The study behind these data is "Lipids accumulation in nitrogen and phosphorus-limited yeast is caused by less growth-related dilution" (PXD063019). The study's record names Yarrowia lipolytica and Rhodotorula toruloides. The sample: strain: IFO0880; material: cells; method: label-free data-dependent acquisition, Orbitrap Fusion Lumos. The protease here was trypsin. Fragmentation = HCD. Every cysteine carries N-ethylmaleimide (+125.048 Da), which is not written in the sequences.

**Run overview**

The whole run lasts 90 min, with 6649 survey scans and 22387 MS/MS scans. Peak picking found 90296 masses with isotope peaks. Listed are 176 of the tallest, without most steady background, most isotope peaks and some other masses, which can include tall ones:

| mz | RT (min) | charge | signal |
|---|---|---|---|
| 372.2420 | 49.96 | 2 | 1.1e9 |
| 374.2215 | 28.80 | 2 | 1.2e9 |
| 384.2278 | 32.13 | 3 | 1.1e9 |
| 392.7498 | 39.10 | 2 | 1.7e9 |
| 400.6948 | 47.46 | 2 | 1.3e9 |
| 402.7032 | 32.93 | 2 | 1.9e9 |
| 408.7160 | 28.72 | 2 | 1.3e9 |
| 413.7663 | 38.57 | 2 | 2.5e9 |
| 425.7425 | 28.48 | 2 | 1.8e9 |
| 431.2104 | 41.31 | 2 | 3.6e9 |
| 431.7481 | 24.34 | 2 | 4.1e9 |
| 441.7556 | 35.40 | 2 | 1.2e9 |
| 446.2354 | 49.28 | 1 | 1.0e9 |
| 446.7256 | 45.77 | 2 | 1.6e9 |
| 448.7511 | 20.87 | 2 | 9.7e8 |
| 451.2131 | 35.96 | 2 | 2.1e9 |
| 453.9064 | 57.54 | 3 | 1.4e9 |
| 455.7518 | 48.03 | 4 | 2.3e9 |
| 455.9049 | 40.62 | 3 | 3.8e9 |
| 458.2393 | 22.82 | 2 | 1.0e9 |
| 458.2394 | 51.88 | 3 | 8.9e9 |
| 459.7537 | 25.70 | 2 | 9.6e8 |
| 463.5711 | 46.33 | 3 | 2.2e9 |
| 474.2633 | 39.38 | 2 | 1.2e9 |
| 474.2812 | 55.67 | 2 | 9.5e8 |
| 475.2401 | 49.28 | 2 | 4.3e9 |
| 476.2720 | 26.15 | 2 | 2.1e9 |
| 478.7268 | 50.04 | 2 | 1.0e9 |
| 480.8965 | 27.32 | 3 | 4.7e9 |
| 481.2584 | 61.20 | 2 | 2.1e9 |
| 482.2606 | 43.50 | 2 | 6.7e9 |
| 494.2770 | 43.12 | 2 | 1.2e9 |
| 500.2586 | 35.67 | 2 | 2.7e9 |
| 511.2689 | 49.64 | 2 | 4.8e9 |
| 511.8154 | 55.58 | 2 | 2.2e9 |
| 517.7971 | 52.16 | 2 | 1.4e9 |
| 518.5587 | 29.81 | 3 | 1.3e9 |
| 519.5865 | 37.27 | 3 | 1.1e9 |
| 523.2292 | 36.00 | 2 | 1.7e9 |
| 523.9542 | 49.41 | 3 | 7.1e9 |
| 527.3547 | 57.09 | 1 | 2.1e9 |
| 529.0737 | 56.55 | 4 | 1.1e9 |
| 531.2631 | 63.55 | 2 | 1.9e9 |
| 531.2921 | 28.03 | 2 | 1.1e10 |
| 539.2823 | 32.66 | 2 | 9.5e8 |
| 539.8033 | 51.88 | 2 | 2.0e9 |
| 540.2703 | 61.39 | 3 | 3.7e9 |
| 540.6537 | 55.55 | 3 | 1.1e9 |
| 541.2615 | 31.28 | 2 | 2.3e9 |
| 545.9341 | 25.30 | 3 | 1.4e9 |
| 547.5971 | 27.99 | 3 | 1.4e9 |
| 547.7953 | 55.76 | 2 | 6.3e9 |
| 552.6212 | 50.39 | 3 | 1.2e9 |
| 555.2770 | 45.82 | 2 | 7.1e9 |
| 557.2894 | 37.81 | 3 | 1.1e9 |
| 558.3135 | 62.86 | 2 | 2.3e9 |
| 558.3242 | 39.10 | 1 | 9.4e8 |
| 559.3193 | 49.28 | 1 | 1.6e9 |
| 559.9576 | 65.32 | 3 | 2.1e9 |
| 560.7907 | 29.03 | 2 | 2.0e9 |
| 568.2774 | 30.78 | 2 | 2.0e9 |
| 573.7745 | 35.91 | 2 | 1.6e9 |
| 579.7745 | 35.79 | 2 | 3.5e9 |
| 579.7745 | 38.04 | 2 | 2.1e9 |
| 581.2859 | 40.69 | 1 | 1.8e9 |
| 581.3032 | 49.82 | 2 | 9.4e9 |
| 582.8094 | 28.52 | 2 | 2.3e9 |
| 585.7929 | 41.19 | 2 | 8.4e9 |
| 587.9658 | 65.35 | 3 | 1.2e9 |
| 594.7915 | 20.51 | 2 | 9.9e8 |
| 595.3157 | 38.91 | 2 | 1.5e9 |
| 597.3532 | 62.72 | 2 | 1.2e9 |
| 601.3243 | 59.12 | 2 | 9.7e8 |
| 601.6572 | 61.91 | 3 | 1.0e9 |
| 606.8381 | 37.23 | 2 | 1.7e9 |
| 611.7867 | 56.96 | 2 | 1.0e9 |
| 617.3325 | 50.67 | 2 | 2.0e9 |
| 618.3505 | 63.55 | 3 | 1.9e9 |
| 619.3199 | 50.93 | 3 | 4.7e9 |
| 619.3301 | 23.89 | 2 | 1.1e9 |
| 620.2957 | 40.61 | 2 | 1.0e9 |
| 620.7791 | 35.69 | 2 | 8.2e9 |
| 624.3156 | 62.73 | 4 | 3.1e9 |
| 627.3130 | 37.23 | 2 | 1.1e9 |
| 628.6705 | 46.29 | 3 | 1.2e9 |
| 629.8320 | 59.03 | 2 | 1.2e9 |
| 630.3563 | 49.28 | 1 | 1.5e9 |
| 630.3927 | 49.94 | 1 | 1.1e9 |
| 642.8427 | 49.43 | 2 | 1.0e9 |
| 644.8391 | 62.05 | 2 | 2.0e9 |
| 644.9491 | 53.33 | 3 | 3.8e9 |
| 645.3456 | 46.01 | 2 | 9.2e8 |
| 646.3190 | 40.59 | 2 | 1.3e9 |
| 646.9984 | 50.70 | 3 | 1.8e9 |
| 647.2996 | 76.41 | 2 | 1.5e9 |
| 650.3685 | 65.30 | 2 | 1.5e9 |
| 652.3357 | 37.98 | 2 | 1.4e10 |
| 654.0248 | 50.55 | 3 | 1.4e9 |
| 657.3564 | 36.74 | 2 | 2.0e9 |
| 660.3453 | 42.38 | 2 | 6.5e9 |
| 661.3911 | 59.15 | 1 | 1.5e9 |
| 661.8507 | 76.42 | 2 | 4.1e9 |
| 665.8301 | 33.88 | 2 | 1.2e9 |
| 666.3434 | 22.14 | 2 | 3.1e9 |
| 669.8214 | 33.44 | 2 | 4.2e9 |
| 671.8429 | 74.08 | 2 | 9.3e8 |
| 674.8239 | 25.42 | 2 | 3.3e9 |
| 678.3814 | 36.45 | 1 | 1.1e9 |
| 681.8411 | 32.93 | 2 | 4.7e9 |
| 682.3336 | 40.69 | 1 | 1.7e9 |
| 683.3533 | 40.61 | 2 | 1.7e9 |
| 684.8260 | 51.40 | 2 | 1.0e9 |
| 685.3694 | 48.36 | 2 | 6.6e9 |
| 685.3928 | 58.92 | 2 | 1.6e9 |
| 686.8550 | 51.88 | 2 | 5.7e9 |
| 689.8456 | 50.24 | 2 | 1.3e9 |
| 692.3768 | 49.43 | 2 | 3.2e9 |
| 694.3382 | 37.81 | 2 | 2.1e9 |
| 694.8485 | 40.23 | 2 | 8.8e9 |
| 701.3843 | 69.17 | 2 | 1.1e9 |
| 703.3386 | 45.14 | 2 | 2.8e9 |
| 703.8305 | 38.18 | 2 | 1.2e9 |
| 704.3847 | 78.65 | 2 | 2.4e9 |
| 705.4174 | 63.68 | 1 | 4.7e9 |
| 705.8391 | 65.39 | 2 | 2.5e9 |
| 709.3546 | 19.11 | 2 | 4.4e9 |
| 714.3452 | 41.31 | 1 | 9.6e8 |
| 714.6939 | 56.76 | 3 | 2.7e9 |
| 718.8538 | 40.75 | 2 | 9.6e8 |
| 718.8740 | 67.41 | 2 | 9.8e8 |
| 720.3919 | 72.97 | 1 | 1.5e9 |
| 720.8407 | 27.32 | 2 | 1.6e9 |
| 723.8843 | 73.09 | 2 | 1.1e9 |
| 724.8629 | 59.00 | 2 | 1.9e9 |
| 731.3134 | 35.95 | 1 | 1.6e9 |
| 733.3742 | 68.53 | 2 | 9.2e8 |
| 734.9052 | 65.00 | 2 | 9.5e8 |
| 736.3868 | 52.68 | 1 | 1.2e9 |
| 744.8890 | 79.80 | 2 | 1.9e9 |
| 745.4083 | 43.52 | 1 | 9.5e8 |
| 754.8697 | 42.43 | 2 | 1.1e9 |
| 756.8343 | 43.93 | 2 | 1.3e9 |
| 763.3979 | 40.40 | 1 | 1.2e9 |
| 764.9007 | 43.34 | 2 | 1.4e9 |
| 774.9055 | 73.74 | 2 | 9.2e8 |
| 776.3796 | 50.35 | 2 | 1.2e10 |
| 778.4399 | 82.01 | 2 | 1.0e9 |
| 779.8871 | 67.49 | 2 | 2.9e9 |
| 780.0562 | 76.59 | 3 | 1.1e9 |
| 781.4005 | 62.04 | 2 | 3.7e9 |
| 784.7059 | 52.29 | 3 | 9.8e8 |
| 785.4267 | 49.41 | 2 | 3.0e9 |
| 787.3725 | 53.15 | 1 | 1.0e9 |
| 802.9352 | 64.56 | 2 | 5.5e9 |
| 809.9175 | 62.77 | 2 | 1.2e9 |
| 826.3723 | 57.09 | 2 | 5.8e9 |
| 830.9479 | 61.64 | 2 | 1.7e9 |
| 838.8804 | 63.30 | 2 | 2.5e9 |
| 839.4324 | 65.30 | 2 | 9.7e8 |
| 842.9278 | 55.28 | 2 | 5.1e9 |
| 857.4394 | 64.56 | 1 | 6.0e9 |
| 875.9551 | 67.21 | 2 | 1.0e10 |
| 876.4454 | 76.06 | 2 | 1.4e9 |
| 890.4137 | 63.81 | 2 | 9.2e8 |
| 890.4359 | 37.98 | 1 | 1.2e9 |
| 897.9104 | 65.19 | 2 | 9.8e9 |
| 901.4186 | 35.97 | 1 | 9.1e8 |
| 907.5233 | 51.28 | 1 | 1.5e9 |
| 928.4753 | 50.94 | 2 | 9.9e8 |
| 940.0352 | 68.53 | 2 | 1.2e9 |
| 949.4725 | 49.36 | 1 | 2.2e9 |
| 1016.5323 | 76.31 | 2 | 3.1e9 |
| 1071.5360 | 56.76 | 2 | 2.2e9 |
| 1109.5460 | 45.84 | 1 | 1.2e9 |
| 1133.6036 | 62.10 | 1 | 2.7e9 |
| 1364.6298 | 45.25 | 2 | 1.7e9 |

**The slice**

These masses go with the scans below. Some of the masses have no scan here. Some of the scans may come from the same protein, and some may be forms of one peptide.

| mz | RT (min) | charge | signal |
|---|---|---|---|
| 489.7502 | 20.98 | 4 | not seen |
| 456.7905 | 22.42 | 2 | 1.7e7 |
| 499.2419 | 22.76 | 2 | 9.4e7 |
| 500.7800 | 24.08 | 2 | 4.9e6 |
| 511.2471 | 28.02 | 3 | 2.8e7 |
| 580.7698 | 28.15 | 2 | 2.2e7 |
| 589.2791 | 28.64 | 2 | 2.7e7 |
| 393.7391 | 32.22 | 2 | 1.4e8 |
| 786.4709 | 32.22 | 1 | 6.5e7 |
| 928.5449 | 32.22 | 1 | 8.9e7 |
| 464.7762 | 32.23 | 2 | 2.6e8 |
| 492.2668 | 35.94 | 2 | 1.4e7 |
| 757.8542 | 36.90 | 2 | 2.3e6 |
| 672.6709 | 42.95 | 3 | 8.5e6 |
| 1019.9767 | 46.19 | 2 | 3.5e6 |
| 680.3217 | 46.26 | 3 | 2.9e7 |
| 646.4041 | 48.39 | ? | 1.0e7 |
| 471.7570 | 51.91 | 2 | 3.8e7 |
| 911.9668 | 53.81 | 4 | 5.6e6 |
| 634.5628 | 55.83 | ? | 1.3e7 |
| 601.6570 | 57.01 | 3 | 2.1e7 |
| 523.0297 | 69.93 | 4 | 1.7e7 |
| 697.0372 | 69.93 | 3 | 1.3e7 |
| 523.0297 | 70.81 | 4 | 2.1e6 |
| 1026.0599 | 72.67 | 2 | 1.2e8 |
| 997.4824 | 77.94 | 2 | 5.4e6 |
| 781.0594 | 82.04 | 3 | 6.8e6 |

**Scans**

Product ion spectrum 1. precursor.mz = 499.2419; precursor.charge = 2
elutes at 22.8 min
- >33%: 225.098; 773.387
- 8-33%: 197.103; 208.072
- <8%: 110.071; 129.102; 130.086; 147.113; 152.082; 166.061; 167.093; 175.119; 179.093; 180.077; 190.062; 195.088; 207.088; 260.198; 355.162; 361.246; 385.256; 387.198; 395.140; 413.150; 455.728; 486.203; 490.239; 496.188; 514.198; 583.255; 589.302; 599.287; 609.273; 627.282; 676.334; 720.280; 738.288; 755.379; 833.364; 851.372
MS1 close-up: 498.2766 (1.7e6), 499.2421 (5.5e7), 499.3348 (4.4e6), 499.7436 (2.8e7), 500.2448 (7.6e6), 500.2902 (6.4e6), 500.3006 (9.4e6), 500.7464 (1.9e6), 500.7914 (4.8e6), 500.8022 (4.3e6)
Assignments:
y1	147.11
y2	260.20
y3	361.25
y4	589.30
y5	676.33
y6	773.39
y6^2	387.20
y7^2	455.73
b2	225.10
b6	738.29
b7	851.37
y1-H2O	129.10
y1-NH3	130.09
y6-H2O	755.38
b2-H2O	207.09
b6-H2O	720.28
b7-H2O	833.36
a2	197.10
p-H2O^2	490.24
int. PSC-H2O	395.14
int. PSC	413.15
int. PSCT	514.20
int. PSCTI	627.28
imm(H)	110.07
Assignment: SHPSCTIK [very strong]

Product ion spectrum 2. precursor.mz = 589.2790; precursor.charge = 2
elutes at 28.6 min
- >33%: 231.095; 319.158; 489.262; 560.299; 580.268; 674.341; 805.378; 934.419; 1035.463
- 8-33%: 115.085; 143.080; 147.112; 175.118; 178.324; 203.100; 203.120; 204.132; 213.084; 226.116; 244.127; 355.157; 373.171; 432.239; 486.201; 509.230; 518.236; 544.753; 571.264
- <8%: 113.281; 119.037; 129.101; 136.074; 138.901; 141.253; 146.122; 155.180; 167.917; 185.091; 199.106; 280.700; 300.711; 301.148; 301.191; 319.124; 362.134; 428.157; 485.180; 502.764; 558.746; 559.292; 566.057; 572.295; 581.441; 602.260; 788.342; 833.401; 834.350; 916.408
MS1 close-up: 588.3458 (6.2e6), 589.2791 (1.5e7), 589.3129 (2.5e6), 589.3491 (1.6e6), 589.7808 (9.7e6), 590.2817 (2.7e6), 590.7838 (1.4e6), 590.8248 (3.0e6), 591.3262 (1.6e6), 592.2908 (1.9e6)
Assignments:
y1	147.11
y2	204.13
y3	319.16
y4	432.24
y5	489.26
y6	560.30
y7	674.34
y8	805.38
y9	934.42
y10	1035.46
y10^2	518.24
b2	143.08
b3	244.13
b4	373.17
y1-H2O	129.10
y3-H2O	301.15
y9-H2O	916.41
y10-H2O^2	509.23
y11-H2O^2	544.75
b3-H2O	226.12
b4-H2O	355.16
b5-H2O	486.20
a2	115.09
p-H2O^2	580.27
int. TE-CO	203.10
int. TE-H2O	213.08
int. TE	231.10
int. TEM	362.13
Assignment: AATEMNAGLDGK [very strong]

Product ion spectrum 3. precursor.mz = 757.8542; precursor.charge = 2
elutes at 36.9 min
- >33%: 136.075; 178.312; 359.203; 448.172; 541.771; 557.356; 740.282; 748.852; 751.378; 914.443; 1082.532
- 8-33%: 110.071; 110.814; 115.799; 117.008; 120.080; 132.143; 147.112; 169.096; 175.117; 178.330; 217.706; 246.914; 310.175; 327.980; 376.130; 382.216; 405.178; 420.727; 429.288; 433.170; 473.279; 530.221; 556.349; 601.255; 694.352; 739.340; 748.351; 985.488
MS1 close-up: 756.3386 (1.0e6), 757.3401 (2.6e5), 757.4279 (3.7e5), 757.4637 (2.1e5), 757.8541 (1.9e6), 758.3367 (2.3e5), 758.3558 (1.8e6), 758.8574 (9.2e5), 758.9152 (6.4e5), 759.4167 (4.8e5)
Assignments:
y1	175.12
y3	359.20
y6	694.35
y7	751.38
y8	914.44
y9	985.49
y10	1082.53
y10^2	541.77
b4	433.17
b5	530.22
b6	601.26
a4	405.18
p-H2O^2	748.85
int. PA	169.10
imm(H)	110.07
imm(Y)	136.08
Assignment: [Gln->pyro-Glu]-QASYPAYGPHTPSR [very strong]

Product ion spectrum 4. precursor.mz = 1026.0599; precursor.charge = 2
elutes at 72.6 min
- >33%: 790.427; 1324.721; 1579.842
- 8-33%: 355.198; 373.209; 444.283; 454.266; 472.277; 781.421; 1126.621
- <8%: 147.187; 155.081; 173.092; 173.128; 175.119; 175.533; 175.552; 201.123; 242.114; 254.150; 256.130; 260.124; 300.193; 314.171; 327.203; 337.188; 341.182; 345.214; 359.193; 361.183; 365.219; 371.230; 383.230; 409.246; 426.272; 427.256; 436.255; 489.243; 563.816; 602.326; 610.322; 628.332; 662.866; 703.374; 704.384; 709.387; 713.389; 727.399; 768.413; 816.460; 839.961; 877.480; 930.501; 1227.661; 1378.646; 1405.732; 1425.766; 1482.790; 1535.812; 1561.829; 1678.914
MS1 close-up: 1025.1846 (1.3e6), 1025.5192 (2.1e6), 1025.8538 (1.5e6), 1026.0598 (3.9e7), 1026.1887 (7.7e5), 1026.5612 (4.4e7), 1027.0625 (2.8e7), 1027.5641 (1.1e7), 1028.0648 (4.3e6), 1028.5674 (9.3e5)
Assignments:
y1	175.12
y3	361.18
y4	489.24
y5	602.33
y6	703.37
y7	816.46
y8	930.50
y10	1126.62
y10^2	563.82
y11	1227.66
y12	1324.72
y12^2	662.87
y13	1425.77
y13^2	713.39
y14	1482.79
y15	1579.84
y15^2	790.43
y16	1678.91
y16^2	839.96
b2	173.09
b3	260.12
b4	373.21
b5	472.28
b8	727.40
y13-H2O^2	704.38
y15-H2O	1561.83
y15-H2O^2	781.42
b2-H2O	155.08
b3-H2O	242.11
b4-H2O	355.20
b5-H2O	454.27
b8-H2O	709.39
a4	345.21
a5	444.28
int. SL-CO	173.13
int. SL	201.12
int. VPG	254.15
int. PGT	256.13
int. SLV	300.19
int. VNI	327.20
int. ASLV	371.23
Assignment: TASLVPGTPTPVNITIQADR [very strong]

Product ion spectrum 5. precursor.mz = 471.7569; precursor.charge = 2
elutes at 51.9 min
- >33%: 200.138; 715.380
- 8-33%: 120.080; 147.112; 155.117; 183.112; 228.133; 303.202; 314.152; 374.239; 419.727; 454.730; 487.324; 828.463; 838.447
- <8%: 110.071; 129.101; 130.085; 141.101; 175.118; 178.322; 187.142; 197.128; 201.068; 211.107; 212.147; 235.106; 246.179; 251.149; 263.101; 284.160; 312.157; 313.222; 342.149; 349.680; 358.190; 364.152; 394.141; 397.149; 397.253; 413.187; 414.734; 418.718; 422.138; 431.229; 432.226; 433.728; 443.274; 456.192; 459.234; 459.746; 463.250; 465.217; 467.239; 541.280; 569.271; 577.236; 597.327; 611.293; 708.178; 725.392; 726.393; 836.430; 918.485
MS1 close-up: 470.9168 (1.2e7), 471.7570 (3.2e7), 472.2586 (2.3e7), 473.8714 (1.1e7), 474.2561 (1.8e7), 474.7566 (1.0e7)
Assignments:
y1	147.11
y2	246.18
y3	303.20
y4	374.24
y5	487.32
y6	715.38
y6^2	358.19
y7	828.46
y7^2	414.73
b2	228.13
b3	456.19
b4	569.27
y1-H2O	129.10
y1-NH3	130.09
y6-NH3^2	349.68
b2-NH3	211.11
a2	200.14
a4	541.28
p-NH3^2	463.25
int. IC-CO	314.15
int. IC	342.15
int. CLA	413.19
Assignment: NICLAGVK [very strong]

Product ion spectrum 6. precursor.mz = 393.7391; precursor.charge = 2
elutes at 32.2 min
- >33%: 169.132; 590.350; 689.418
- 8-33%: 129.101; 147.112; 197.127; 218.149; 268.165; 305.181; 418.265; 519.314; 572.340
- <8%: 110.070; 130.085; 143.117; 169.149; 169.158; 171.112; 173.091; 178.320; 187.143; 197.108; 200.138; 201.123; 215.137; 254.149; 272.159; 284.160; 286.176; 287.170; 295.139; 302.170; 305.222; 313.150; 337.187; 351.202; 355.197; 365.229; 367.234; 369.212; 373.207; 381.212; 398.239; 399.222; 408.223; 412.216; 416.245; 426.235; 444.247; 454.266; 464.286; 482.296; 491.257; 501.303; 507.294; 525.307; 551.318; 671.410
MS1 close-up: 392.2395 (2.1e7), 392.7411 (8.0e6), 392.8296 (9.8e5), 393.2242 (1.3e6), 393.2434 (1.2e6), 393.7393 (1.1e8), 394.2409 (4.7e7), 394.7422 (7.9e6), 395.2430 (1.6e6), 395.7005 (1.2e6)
Assignments:
y1	147.11
y2	218.15
y3	305.18
y4	418.27
y5	519.31
y6	590.35
y7	689.42
b2	197.13
b3	268.17
b4	369.21
b5	482.30
y1-H2O	129.10
y1-NH3	130.09
y2-H2O	200.14
y2-NH3	201.12
y3-H2O	287.17
y5-H2O	501.30
y6-H2O	572.34
y7-H2O	671.41
b4-H2O	351.20
b5-H2O	464.29
b6-H2O	551.32
a2	169.13
int. VA-CO	143.12
int. VA	171.11
int. AT	173.09
int. TL-CO	187.14
int. TL	215.14
int. VAT-H2O	254.15
int. VAT	272.16
int. TLS-H2O	284.16
int. ATL	286.18
int. TLS	302.17
int. ATLS	373.21
Assignment: PVATLSAK [very strong]

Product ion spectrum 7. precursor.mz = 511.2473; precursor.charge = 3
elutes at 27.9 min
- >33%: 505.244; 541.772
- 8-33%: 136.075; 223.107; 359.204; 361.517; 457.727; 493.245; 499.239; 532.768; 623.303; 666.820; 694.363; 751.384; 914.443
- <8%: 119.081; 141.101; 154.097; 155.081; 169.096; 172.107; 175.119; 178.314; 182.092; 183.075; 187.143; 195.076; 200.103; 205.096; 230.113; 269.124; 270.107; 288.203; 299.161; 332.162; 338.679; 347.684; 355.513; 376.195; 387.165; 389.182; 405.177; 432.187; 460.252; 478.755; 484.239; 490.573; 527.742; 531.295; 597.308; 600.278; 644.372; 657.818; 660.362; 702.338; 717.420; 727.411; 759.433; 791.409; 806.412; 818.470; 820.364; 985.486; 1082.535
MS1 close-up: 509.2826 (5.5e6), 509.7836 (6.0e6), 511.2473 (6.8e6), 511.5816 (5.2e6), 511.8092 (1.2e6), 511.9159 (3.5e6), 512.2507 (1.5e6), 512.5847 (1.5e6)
Against scan 3, this peptide measures about 17.03 Da heavier. Shared peaks include scan 3's y1, y3, y6, y7, y8, y9, y10 and y10^2.
Assignments:
y1	175.12
y3	359.20
y4	460.25
y5	597.31
y5^2	299.16
y6	694.36
y6^2	347.68
y7	751.38
y7^2	376.20
y8	914.44
y8^2	457.73
y9	985.49
y9^2	493.25
y10	1082.54
y10^2	541.77
y11^2	623.30
y12^2	666.82
y13^2	702.34
b2	200.10
y6-H2O^2	338.68
y9-H2O^2	484.24
y10-H2O^2	532.77
y12-H2O^2	657.82
b2-H2O	182.09
b2-NH3	183.08
b3-H2O	269.12
b3-NH3	270.11
b4-H2O	432.19
b6-H2O	600.28
b8-H2O	820.36
b10-H2O^2	527.74
a2	172.11
p-H2O^3	505.24
int. PA-CO	141.10
int. GP	155.08
int. PA	169.10
int. YPA	332.16
int. PAYG	389.18
imm(Y)	136.08
Assignment: QASYPAYGPHTPSR [very strong]

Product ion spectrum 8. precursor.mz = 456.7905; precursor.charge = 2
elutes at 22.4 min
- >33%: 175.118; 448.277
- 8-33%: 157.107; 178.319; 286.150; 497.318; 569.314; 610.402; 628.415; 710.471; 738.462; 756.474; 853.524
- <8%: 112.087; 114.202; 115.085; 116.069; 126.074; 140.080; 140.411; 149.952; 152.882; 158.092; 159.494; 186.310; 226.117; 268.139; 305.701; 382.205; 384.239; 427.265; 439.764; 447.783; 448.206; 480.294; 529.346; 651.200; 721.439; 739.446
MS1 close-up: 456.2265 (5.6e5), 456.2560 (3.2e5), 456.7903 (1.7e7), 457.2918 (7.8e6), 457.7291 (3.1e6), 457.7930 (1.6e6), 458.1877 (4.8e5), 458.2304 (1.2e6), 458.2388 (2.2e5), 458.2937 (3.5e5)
Assignments:
y1	175.12
y4	529.35
y5	628.42
y6	756.47
b3	384.24
b4	497.32
b5	610.40
b5^2	305.70
b6	738.46
y1-H2O	157.11
y1-NH3	158.09
y2-NH3	286.15
y6-NH3	739.45
b2-NH3	268.14
b4-NH3	480.29
b6-NH3	721.44
a6	710.47
p-H2O^2	447.78
p-NH3^2	448.28
imm(R-NH3)	112.09
Assignment: RQVLLQR [strong]

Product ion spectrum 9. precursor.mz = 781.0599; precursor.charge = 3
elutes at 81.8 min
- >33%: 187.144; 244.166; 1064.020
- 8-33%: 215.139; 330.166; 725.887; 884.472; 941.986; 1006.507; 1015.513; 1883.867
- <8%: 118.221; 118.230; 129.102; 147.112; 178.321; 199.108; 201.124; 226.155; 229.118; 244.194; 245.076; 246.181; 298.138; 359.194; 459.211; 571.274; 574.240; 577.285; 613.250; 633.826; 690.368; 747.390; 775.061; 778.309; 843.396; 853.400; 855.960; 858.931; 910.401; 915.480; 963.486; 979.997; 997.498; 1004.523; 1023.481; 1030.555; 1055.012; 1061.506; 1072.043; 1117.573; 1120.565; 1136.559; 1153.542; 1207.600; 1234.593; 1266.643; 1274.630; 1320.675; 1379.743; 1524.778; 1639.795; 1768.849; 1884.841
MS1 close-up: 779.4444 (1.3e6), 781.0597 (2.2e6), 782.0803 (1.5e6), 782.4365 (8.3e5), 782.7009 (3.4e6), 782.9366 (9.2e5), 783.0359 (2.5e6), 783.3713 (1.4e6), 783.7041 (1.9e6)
Assignments:
y1	147.11
y2	244.17
y3	359.19
y5	571.27
y8	853.40
y11^2	577.29
y12	1266.64
y12^2	633.83
y13^2	690.37
y14^2	725.89
y16^2	855.96
y17^2	884.47
y18^2	941.99
y19^2	1006.51
y20^2	1064.02
y21^2	1120.57
b2	215.14
b3	330.17
b4	459.21
b5	574.24
y1-H2O	129.10
y2-H2O	226.16
y19-H2O^2	997.50
y20-H2O^2	1055.01
b6-H2O	613.25
a2	187.14
p-H2O^3	775.06
int. LD-CO	201.12
int. LD	229.12
int. DE	245.08
Assignment: TLDEDGFLALIGSRPANPDDPK [very strong]

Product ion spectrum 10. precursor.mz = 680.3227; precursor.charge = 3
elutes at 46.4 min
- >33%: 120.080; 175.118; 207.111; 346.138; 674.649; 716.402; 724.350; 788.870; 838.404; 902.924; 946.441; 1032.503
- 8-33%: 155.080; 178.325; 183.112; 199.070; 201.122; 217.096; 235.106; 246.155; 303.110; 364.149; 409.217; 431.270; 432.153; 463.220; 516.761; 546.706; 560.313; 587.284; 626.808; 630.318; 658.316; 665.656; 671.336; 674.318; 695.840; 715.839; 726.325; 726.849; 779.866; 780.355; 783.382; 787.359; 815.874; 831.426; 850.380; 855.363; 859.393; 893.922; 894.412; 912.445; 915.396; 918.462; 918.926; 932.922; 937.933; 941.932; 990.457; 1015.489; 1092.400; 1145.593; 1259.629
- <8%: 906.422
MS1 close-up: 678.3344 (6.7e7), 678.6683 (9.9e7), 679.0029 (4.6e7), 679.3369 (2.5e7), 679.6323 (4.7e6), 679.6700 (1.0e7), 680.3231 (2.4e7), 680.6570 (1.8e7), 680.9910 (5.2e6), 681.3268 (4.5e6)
Assignments:
y4	431.27
y5	560.31
y7	716.40
y8	831.43
y9	918.46
y10	1032.50
y10^2	516.76
y11	1145.59
y12	1259.63
y12^2	630.32
y13^2	695.84
y14^2	724.35
y15^2	788.87
y16^2	838.40
y17^2	902.92
y18^2	946.44
b2	235.11
b3	364.15
b4	463.22
y14-NH3^2	715.84
y15-H2O^2	779.87
y15-NH3^2	780.36
y17-H2O^2	893.92
y17-NH3^2	894.41
b2-H2O	217.10
b3-H2O	346.14
a2	207.11
p-H2O^3	674.32
p-NH3^3	674.65
int. GMN	303.11
int. EGMN	432.15
imm(F)	120.08
Assignment: FSEVEGMNINSDGVEGARK [very strong]

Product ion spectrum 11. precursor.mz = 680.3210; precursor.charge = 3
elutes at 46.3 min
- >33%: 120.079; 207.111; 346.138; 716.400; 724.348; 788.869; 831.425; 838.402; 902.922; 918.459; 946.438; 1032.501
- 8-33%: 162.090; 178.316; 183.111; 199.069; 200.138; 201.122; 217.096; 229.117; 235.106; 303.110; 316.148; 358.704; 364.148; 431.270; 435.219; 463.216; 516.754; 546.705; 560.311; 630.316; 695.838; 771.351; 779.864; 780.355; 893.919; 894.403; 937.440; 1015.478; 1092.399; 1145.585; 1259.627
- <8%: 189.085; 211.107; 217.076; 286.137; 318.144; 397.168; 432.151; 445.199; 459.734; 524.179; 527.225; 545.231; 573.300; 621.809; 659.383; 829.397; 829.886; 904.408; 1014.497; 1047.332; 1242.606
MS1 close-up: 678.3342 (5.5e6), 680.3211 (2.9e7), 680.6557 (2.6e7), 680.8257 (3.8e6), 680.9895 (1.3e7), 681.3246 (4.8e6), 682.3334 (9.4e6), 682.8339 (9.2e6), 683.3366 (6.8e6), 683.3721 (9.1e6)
Same precursor as scan 10 and at about the same time. The peaks in common include that scan's y12, y12^2, y13^2, y14^2, y15^2, y16^2, y17^2 and y18^2.
Assignments:
y4	431.27
y5	560.31
y6	659.38
y7	716.40
y7^2	358.70
y8	831.43
y9	918.46
y9^2	459.73
y10	1032.50
y10^2	516.75
y11	1145.59
y11^2	573.30
y12	1259.63
y12^2	630.32
y13^2	695.84
y14^2	724.35
y15^2	788.87
y16^2	838.40
y17^2	902.92
y18^2	946.44
b2	235.11
b3	364.15
b4	463.22
y10-H2O	1014.50
y10-NH3	1015.48
y12-NH3	1242.61
y12-NH3^2	621.81
y15-H2O^2	779.86
y15-NH3^2	780.36
y16-H2O^2	829.40
y16-NH3^2	829.89
y17-H2O^2	893.92
y17-NH3^2	894.40
y18-H2O^2	937.44
b2-H2O	217.10
b3-H2O	346.14
a2	207.11
a4	435.22
int. EV-CO	201.12
int. EV-H2O	211.11
int. EV	229.12
int. VEG	286.14
int. GMN	303.11
int. SEV	316.15
int. EGMN	432.15
imm(F)	120.08
Assignment: FSEVEGMNINSDGVEGARK [very strong]

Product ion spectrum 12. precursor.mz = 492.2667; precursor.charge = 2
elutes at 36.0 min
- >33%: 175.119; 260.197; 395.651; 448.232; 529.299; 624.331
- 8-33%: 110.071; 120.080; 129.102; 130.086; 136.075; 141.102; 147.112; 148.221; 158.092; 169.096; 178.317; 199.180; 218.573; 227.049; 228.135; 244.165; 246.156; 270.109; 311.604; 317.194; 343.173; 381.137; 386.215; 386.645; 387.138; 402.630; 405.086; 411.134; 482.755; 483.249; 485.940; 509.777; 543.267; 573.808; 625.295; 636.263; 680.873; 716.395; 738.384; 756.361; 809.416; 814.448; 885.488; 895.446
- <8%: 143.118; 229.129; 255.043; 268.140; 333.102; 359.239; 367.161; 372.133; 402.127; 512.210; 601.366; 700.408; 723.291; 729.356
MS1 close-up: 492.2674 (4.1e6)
Assignments:
y1	175.12
y2	246.16
y3	359.24
y5	601.37
y6	716.40
b2	268.14
b4	512.21
b5	625.30
b6	738.38
b7	809.42
y1-NH3	158.09
y2-NH3	229.13
Assignment: [Gln->pyro-Glu]-QRDELLAR [strong]

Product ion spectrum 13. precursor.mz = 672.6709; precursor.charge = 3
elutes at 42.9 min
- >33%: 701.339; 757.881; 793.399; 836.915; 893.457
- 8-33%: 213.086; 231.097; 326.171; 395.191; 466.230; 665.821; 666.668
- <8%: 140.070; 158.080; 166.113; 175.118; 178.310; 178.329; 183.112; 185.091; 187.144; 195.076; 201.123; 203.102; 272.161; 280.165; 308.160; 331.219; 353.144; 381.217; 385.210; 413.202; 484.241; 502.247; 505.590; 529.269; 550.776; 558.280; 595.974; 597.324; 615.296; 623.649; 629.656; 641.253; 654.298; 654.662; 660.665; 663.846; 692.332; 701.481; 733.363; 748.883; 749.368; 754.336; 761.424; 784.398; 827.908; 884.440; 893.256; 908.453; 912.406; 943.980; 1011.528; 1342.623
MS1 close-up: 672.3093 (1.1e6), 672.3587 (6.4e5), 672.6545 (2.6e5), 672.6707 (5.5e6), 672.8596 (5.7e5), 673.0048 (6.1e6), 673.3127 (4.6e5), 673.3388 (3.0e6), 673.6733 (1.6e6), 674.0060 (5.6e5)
Assignments:
y1	175.12
y2	331.22
y2^2	166.11
y6	761.42
y6^2	381.22
y9^2	550.78
y10^2	615.30
y11^2	665.82
y12^2	701.34
y13^2	757.88
y14^2	793.40
y15^2	836.92
y15^3	558.28
y16^2	893.46
y16^3	595.97
y17^2	943.98
y17^3	629.66
b2	231.10
b5	502.25
y12-H2O^2	692.33
y13-NH3^2	749.37
y14-H2O^2	784.40
y15-H2O^2	827.91
b2-H2O	213.09
b3-H2O	326.17
b4-H2O	413.20
b5-H2O	484.24
b6-H2O	597.32
a2	203.10
p-H2O^3	666.67
int. LS-H2O	183.11
int. LS	201.12
int. LSA	272.16
Assignment: ETLSALATEHSDLSTERR [very strong]

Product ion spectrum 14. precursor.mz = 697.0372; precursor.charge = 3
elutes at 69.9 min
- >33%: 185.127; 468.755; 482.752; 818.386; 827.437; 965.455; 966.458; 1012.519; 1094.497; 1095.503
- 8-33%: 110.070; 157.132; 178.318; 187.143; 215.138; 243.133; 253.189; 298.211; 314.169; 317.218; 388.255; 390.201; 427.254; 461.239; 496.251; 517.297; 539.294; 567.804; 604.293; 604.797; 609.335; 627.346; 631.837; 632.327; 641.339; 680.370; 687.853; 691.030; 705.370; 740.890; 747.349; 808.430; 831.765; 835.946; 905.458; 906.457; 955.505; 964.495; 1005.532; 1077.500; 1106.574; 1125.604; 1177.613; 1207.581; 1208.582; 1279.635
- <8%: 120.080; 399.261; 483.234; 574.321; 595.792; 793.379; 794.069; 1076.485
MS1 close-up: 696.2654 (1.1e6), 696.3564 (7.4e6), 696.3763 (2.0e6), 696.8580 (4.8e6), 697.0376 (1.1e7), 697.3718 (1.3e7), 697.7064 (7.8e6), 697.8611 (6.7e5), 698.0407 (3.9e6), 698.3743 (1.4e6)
Assignments:
y4	496.25
y5	609.34
y6	680.37
y7	808.43
y8	955.51
y9	1012.52
y10	1125.60
y11^2	631.84
y15^2	835.95
b7	827.44
b8	964.50
b8^2	482.75
b9^2	539.29
b10^2	567.80
b11^2	641.34
b12^2	705.37
b13^2	740.89
b11-H2O^2	632.33
p-H2O^3	691.03
imm(H)	110.07
imm(F)	120.08
Assignment: FDRPPTLHIGFQALSAYR [very strong]
Probable second peptide in the scan: LAIEFADDEAGLK (2+, m/z 696.36): b2 185.13, b3 298.21, y3 317.22, y4 388.26, b4 427.25, y5 517.30, b5 574.32, y7 747.35, y8 818.39, y9 965.46, y10 1094.50, y11 1207.58

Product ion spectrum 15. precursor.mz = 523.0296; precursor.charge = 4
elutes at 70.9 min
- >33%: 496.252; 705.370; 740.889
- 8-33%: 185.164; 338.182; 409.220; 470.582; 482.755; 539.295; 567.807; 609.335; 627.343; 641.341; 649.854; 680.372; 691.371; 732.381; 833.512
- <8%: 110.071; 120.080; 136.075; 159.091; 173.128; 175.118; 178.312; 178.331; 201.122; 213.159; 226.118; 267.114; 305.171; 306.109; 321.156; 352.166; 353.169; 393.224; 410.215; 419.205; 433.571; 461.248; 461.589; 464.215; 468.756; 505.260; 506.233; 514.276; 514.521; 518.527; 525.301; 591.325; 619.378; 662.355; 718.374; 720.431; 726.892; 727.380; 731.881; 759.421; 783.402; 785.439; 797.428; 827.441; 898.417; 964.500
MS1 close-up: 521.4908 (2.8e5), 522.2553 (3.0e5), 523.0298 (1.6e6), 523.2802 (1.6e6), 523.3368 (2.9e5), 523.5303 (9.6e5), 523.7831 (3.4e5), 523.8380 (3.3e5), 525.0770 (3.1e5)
The same neutral mass as scan 14, in a different charge state. Recurring here: scan 14's b9^2, b10^2, b11^2, b12^2, b13^2, y4, y5 and y6.
Assignments:
y1	175.12
y2	338.18
y3	409.22
y4	496.25
y5	609.34
y5^2	305.17
y6	680.37
b3	419.21
b7	827.44
b8	964.50
b8^2	482.76
b9^2	539.30
b10^2	567.81
b11^2	641.34
b12^2	705.37
b12^3	470.58
b13^2	740.89
b14^2	797.43
y2-NH3	321.16
y5-H2O	591.33
b13-H2O^2	731.88
b13-NH3^2	732.38
p-H2O^4	518.53
int. LS-CO	173.13
int. LS	201.12
imm(H)	110.07
imm(F)	120.08
imm(Y)	136.08
Assignment: FDRPPTLHIGFQALSAYR [very strong]

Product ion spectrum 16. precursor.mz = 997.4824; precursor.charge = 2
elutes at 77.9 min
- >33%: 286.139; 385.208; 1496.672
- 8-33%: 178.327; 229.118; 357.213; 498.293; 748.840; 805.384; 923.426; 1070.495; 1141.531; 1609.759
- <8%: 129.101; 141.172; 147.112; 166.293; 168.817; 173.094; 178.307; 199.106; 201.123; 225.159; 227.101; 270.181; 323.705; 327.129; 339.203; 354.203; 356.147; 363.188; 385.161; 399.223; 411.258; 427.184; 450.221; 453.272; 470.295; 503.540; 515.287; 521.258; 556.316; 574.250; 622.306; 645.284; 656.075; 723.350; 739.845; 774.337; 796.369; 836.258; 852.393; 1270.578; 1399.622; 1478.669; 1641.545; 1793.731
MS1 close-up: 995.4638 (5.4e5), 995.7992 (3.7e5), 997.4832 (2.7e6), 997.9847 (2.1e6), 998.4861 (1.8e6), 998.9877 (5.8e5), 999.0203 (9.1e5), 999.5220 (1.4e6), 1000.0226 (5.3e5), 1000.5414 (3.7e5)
Assignments:
y1	147.11
y3	363.19
y4	450.22
y5	521.26
y6	622.31
y7	723.35
y8	852.39
y9	923.43
y10	1070.50
y11	1141.53
y12	1270.58
y13	1399.62
y14	1496.67
y14^2	748.84
y15	1609.76
y15^2	805.38
b2	229.12
b3	286.14
b4	385.21
b5	498.29
y1-H2O	129.10
y14-H2O	1478.67
y15-H2O^2	796.37
a2	201.12
a4	357.21
a5	470.30
int. TA	173.09
int. PE-CO	199.11
int. PE	227.10
int. LGV	270.18
int. PEE	356.15
int. PEEA	427.18
int. PEEAF	574.25
int. PEEAFA	645.28
Assignment: DLGVLPEEAFAETTASSEK [very strong]

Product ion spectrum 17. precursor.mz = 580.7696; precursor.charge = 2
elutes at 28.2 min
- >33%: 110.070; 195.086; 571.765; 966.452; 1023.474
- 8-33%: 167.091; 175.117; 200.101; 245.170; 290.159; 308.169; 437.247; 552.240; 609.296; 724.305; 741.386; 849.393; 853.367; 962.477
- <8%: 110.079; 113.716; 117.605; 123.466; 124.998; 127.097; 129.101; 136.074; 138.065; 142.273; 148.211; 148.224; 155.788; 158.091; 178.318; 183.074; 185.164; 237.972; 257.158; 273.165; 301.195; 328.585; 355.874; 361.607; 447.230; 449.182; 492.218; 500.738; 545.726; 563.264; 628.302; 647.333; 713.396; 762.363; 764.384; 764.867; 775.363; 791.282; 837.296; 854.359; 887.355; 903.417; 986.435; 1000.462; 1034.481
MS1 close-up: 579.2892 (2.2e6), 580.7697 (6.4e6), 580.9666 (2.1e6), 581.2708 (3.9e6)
Assignments:
y1	175.12
y3	437.25
y5	609.30
y7	853.37
y8	966.45
y9	1023.47
b2	195.09
b3	308.17
b5	552.24
b8	887.36
b9	986.44
y1-NH3	158.09
y2-NH3	257.16
b3-H2O	290.16
a2	167.09
p-H2O^2	571.77
imm(H)	110.07
imm(Y)	136.07
Assignment: HGLEDGDYVR [very strong]
Probable second peptide in the scan: AQLSDSEGLGGK (2+, m/z 581.29): b2 200.10, y7 647.33, y8 762.36, y9 849.39, y10 962.48

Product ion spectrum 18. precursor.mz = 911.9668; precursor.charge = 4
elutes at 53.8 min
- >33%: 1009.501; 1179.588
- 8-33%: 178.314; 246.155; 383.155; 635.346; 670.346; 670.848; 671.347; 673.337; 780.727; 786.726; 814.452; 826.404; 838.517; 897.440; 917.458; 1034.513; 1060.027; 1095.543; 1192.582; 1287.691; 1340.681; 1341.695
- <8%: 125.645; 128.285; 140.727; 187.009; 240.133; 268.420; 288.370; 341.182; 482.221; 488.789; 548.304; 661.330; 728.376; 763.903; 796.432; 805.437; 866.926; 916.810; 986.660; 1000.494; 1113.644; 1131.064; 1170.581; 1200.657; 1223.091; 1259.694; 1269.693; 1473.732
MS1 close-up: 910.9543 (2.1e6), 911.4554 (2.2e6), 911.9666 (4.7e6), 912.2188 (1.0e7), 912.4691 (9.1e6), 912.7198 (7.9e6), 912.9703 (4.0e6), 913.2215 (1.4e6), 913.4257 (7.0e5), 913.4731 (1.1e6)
Assignments:
y2	246.16
y8	826.40
y9	897.44
y10	1034.51
y14	1473.73
y17^2	866.93
y18^2	917.46
y20^2	1009.50
y20^3	673.34
y21^2	1060.03
y22^2	1095.54
y23^2	1131.06
y24^2	1179.59
y24^3	786.73
y25^2	1223.09
b8	838.52
b11	1113.64
b12	1200.66
b13	1287.69
b16^2	763.90
b28^3	916.81
y14-H2O^2	728.38
y20-H2O^2	1000.49
y24-H2O^2	1170.58
b11-H2O^2	548.30
b13-H2O	1269.69
b13-H2O^2	635.35
b17-H2O^2	805.44
a13	1259.69
int. PAA	240.13
int. PAAT	341.18
Assignment: IRPLSLSASSTSSPAATPSTATSPTQLHAPSSPPDAR [strong]

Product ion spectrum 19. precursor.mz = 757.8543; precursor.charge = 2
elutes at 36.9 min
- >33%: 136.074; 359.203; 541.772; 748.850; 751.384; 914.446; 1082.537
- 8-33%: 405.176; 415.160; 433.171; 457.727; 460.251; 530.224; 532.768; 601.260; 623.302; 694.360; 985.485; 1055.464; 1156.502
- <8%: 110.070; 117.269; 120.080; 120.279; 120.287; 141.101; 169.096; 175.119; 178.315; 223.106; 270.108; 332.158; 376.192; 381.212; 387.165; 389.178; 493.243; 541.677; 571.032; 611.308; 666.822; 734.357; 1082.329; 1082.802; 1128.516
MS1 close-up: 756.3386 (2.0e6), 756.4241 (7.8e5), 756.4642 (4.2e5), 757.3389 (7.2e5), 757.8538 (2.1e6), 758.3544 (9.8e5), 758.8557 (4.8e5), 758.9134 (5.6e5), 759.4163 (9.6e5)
Same precursor as scan 3 and at about the same time. Shared peaks include scan 3's y1, y3, y6, y7, y8, y9, y10 and y10^2.
Assignments:
y1	175.12
y3	359.20
y4	460.25
y6	694.36
y7	751.38
y7^2	376.19
y8	914.45
y8^2	457.73
y9	985.49
y9^2	493.24
y10	1082.54
y10^2	541.77
y11^2	623.30
y12^2	666.82
b3	270.11
b4	433.17
b5	530.22
b6	601.26
b10	1055.46
b11	1156.50
y7-NH3	734.36
y10-H2O^2	532.77
b4-H2O	415.16
a4	405.18
a11	1128.52
p-H2O^2	748.85
int. PA-CO	141.10
int. PA	169.10
int. YPA	332.16
int. PAYG	389.18
imm(H)	110.07
imm(Y)	136.07
Assignment: [Gln->pyro-Glu]-QASYPAYGPHTPSR [very strong]

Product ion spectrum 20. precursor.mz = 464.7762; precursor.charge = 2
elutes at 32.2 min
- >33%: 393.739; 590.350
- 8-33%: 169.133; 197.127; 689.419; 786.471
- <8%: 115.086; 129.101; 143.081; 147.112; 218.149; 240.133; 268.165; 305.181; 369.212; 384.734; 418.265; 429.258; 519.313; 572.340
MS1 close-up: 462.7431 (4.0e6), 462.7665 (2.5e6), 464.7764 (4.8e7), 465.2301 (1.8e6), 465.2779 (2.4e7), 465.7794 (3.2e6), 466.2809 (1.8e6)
Compared with scan 6, the neutral mass is about 142.07 Da heavier. The two peak together, so the shorter may have broken off the longer in the ion source. Recurring here: scan 6's y1, y2, y3, y4, y5, y6 and y7.
Assignments:
y1	147.11
y2	218.15
y3	305.18
y4	418.27
y5	519.31
y6	590.35
y7	689.42
y8	786.47
y8^2	393.74
y9^2	429.26
b2	143.08
b3	240.13
y1-H2O	129.10
y6-H2O	572.34
y8-H2O^2	384.73
a2	115.09
int. PV-CO	169.13
int. PV	197.13
int. APV	268.17
int. PVAT	369.21
Assignment: AAPVATLSAK [very strong]

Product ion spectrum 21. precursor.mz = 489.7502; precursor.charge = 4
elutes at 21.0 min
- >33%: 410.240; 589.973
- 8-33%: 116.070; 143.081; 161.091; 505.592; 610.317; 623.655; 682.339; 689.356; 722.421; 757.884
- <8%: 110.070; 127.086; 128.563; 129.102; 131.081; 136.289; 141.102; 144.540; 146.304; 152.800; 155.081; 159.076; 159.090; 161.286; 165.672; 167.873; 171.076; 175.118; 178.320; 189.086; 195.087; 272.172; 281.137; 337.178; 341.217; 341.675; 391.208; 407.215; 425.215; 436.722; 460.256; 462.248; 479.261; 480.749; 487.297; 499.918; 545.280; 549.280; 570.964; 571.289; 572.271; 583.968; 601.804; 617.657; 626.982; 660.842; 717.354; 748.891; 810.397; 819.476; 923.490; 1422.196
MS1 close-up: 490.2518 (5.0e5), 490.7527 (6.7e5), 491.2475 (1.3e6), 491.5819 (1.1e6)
Assignments:
y1	175.12
y4	545.28
y5	682.34
y5^2	341.68
y6	810.40
y7	923.49
y7^2	462.25
y10^2	610.32
y10^3	407.22
y11^2	660.84
y12^2	689.36
y13^2	757.88
y13^3	505.59
y15^3	570.96
y16^3	589.97
y17^3	623.66
b2	189.09
y10-NH3^2	601.80
b2-H2O	171.08
a2	161.09
int. GP-CO	127.09
int. TG-CO	131.08
int. GP	155.08
int. TG	159.08
int. HG	195.09
int. GPVH	391.21
int. PAQL	410.24
imm(H)	110.07
Assignment: STGPVHGTPAQLQHQNQR [very strong]

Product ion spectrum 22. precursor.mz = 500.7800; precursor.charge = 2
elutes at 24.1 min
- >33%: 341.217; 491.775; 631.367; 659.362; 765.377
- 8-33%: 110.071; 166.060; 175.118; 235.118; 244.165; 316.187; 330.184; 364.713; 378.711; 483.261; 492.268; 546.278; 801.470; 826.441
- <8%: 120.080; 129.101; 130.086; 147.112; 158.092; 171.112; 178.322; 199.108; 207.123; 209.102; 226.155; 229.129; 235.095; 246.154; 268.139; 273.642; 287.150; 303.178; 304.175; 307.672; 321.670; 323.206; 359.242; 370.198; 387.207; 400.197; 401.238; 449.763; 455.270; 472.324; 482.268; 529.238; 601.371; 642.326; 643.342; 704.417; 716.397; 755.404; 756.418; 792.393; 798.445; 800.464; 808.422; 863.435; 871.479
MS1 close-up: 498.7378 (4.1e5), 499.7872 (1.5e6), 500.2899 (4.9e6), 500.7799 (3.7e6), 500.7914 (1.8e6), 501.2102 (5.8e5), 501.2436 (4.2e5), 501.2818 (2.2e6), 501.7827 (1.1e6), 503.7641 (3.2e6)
Relative to scan 12, the neutral mass is about 17.03 Da heavier. The peaks in common include that scan's y1, y2, y3, y5 and y6. Moved by the same mass: scan 12's b4 to 529.24, b5 to 642.33, b6 to 755.40, b7 to 826.44.
Assignments:
y1	175.12
y2	246.15
y3	359.24
y4	472.32
y5	601.37
y6	716.40
b3	400.20
b4	529.24
b5	642.33
b5^2	321.67
b6	755.40
b7	826.44
y1-NH3	158.09
y2-NH3	229.13
b2-NH3	268.14
b7-H2O	808.42
a7	798.45
p-H2O^2	491.78
p-NH3^2	492.27
Assignment: QRDELLAR [very strong]

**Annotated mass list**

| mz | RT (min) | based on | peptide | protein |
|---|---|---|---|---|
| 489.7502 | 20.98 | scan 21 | STGPVHGTPAQLQHQNQR | Proteophosphoglycan ppg4 (A0A2T0AGF6) |
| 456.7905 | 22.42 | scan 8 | RQVLLQR | Structural maintenance of chromosomes protein (A0A2T0AAX7) |
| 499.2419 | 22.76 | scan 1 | SHPSCTIK | Ubiquitin-activating enzyme E1 1 (A0A0K3CEN8) |
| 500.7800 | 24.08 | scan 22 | QRDELLAR | Structural maintenance of chromosomes protein (A0A2T0AAX7) |
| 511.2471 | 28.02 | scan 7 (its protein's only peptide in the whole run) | QASYPAYGPHTPSR | Uncharacterized protein (A0A0K3CLE9) (rests on one peptide) |
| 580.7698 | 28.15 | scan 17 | HGLEDGDYVR | Ubiquitin-activating enzyme E1 1 (A0A0K3CEN8) |
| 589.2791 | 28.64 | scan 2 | AATEMNAGLDGK | Ubiquitin-activating enzyme E1 1 (A0A0K3CEN8) |
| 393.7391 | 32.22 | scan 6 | PVATLSAK | Large ribosomal subunit protein uL11m (A0A2T0A002) |
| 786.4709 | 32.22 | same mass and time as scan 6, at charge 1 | PVATLSAK | Large ribosomal subunit protein uL11m (A0A2T0A002) |
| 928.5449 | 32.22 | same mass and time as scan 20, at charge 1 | AAPVATLSAK | Large ribosomal subunit protein uL11m (A0A2T0A002) |
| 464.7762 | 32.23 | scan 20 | AAPVATLSAK | Large ribosomal subunit protein uL11m (A0A2T0A002) |
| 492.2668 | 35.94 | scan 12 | [Gln->pyro-Glu]-QRDELLAR | Structural maintenance of chromosomes protein (A0A2T0AAX7) |
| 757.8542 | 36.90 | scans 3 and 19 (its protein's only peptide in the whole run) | [Gln->pyro-Glu]-QASYPAYGPHTPSR | Uncharacterized protein (A0A0K3CLE9) (rests on one peptide) |
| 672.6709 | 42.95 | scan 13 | ETLSALATEHSDLSTERR | Structural maintenance of chromosomes protein (A0A2T0AAX7) |
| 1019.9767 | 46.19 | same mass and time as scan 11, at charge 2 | FSEVEGMNINSDGVEGARK | Ubiquitin-activating enzyme E1 1 (A0A0K3CEN8) |
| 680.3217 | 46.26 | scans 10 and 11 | FSEVEGMNINSDGVEGARK | Ubiquitin-activating enzyme E1 1 (A0A0K3CEN8) |
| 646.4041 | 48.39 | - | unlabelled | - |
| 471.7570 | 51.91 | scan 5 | NICLAGVK | Ubiquitin-activating enzyme E1 1 (A0A0K3CEN8) |
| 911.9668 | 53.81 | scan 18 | IRPLSLSASSTSSPAATPSTATSPTQLHAPSSPPDAR | Proteophosphoglycan ppg4 (A0A2T0AGF6) |
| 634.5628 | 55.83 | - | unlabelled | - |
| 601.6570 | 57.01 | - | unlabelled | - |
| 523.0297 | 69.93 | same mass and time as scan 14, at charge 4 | FDRPPTLHIGFQALSAYR | Ubiquitin-activating enzyme E1 1 (A0A0K3CEN8) |
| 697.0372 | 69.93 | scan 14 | FDRPPTLHIGFQALSAYR | Ubiquitin-activating enzyme E1 1 (A0A0K3CEN8) |
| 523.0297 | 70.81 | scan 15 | FDRPPTLHIGFQALSAYR | Ubiquitin-activating enzyme E1 1 (A0A0K3CEN8) |
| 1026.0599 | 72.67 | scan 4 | TASLVPGTPTPVNITIQADR | Large ribosomal subunit protein uL11m (A0A2T0A002) |
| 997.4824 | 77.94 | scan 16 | DLGVLPEEAFAETTASSEK | Structural maintenance of chromosomes protein (A0A2T0AAX7) |
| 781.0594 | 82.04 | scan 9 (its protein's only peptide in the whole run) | TLDEDGFLALIGSRPANPDDPK | Replication factor C subunit 1 (A0A2T0A8I2) (rests on one peptide) |

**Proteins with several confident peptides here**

- Scans 1, 2, 5, 10, 11, 14, 15 and 17: 6 peptides of Ubiquitin-activating enzyme E1 1 (FGENESH: predicted gene_2.686, A0A0K3CEN8). These scans cover residues 55-62, 204-232, 289-306, 498-509 and 593-600 of its 1023 residues.
- Scans 4, 6 and 20: 3 peptides of Large ribosomal subunit protein uL11m (AAT19DRAFT_10161, A0A2T0A002). These scans cover residues 91-110 and 141-150 of its 190 residues.
- Scans 8, 12, 13, 16 and 22: 4 peptides of Structural maintenance of chromosomes protein (AAT19DRAFT_14182, A0A2T0AAX7). These scans cover residues 314-331, 967-973, 983-1001 and 1033-1040 of its 1246 residues.
- Scans 18 and 21: 2 peptides of Proteophosphoglycan ppg4 (AAT19DRAFT_12505, A0A2T0AGF6). These scans cover residues 534-570 and 1377-1394 of its 1431 residues.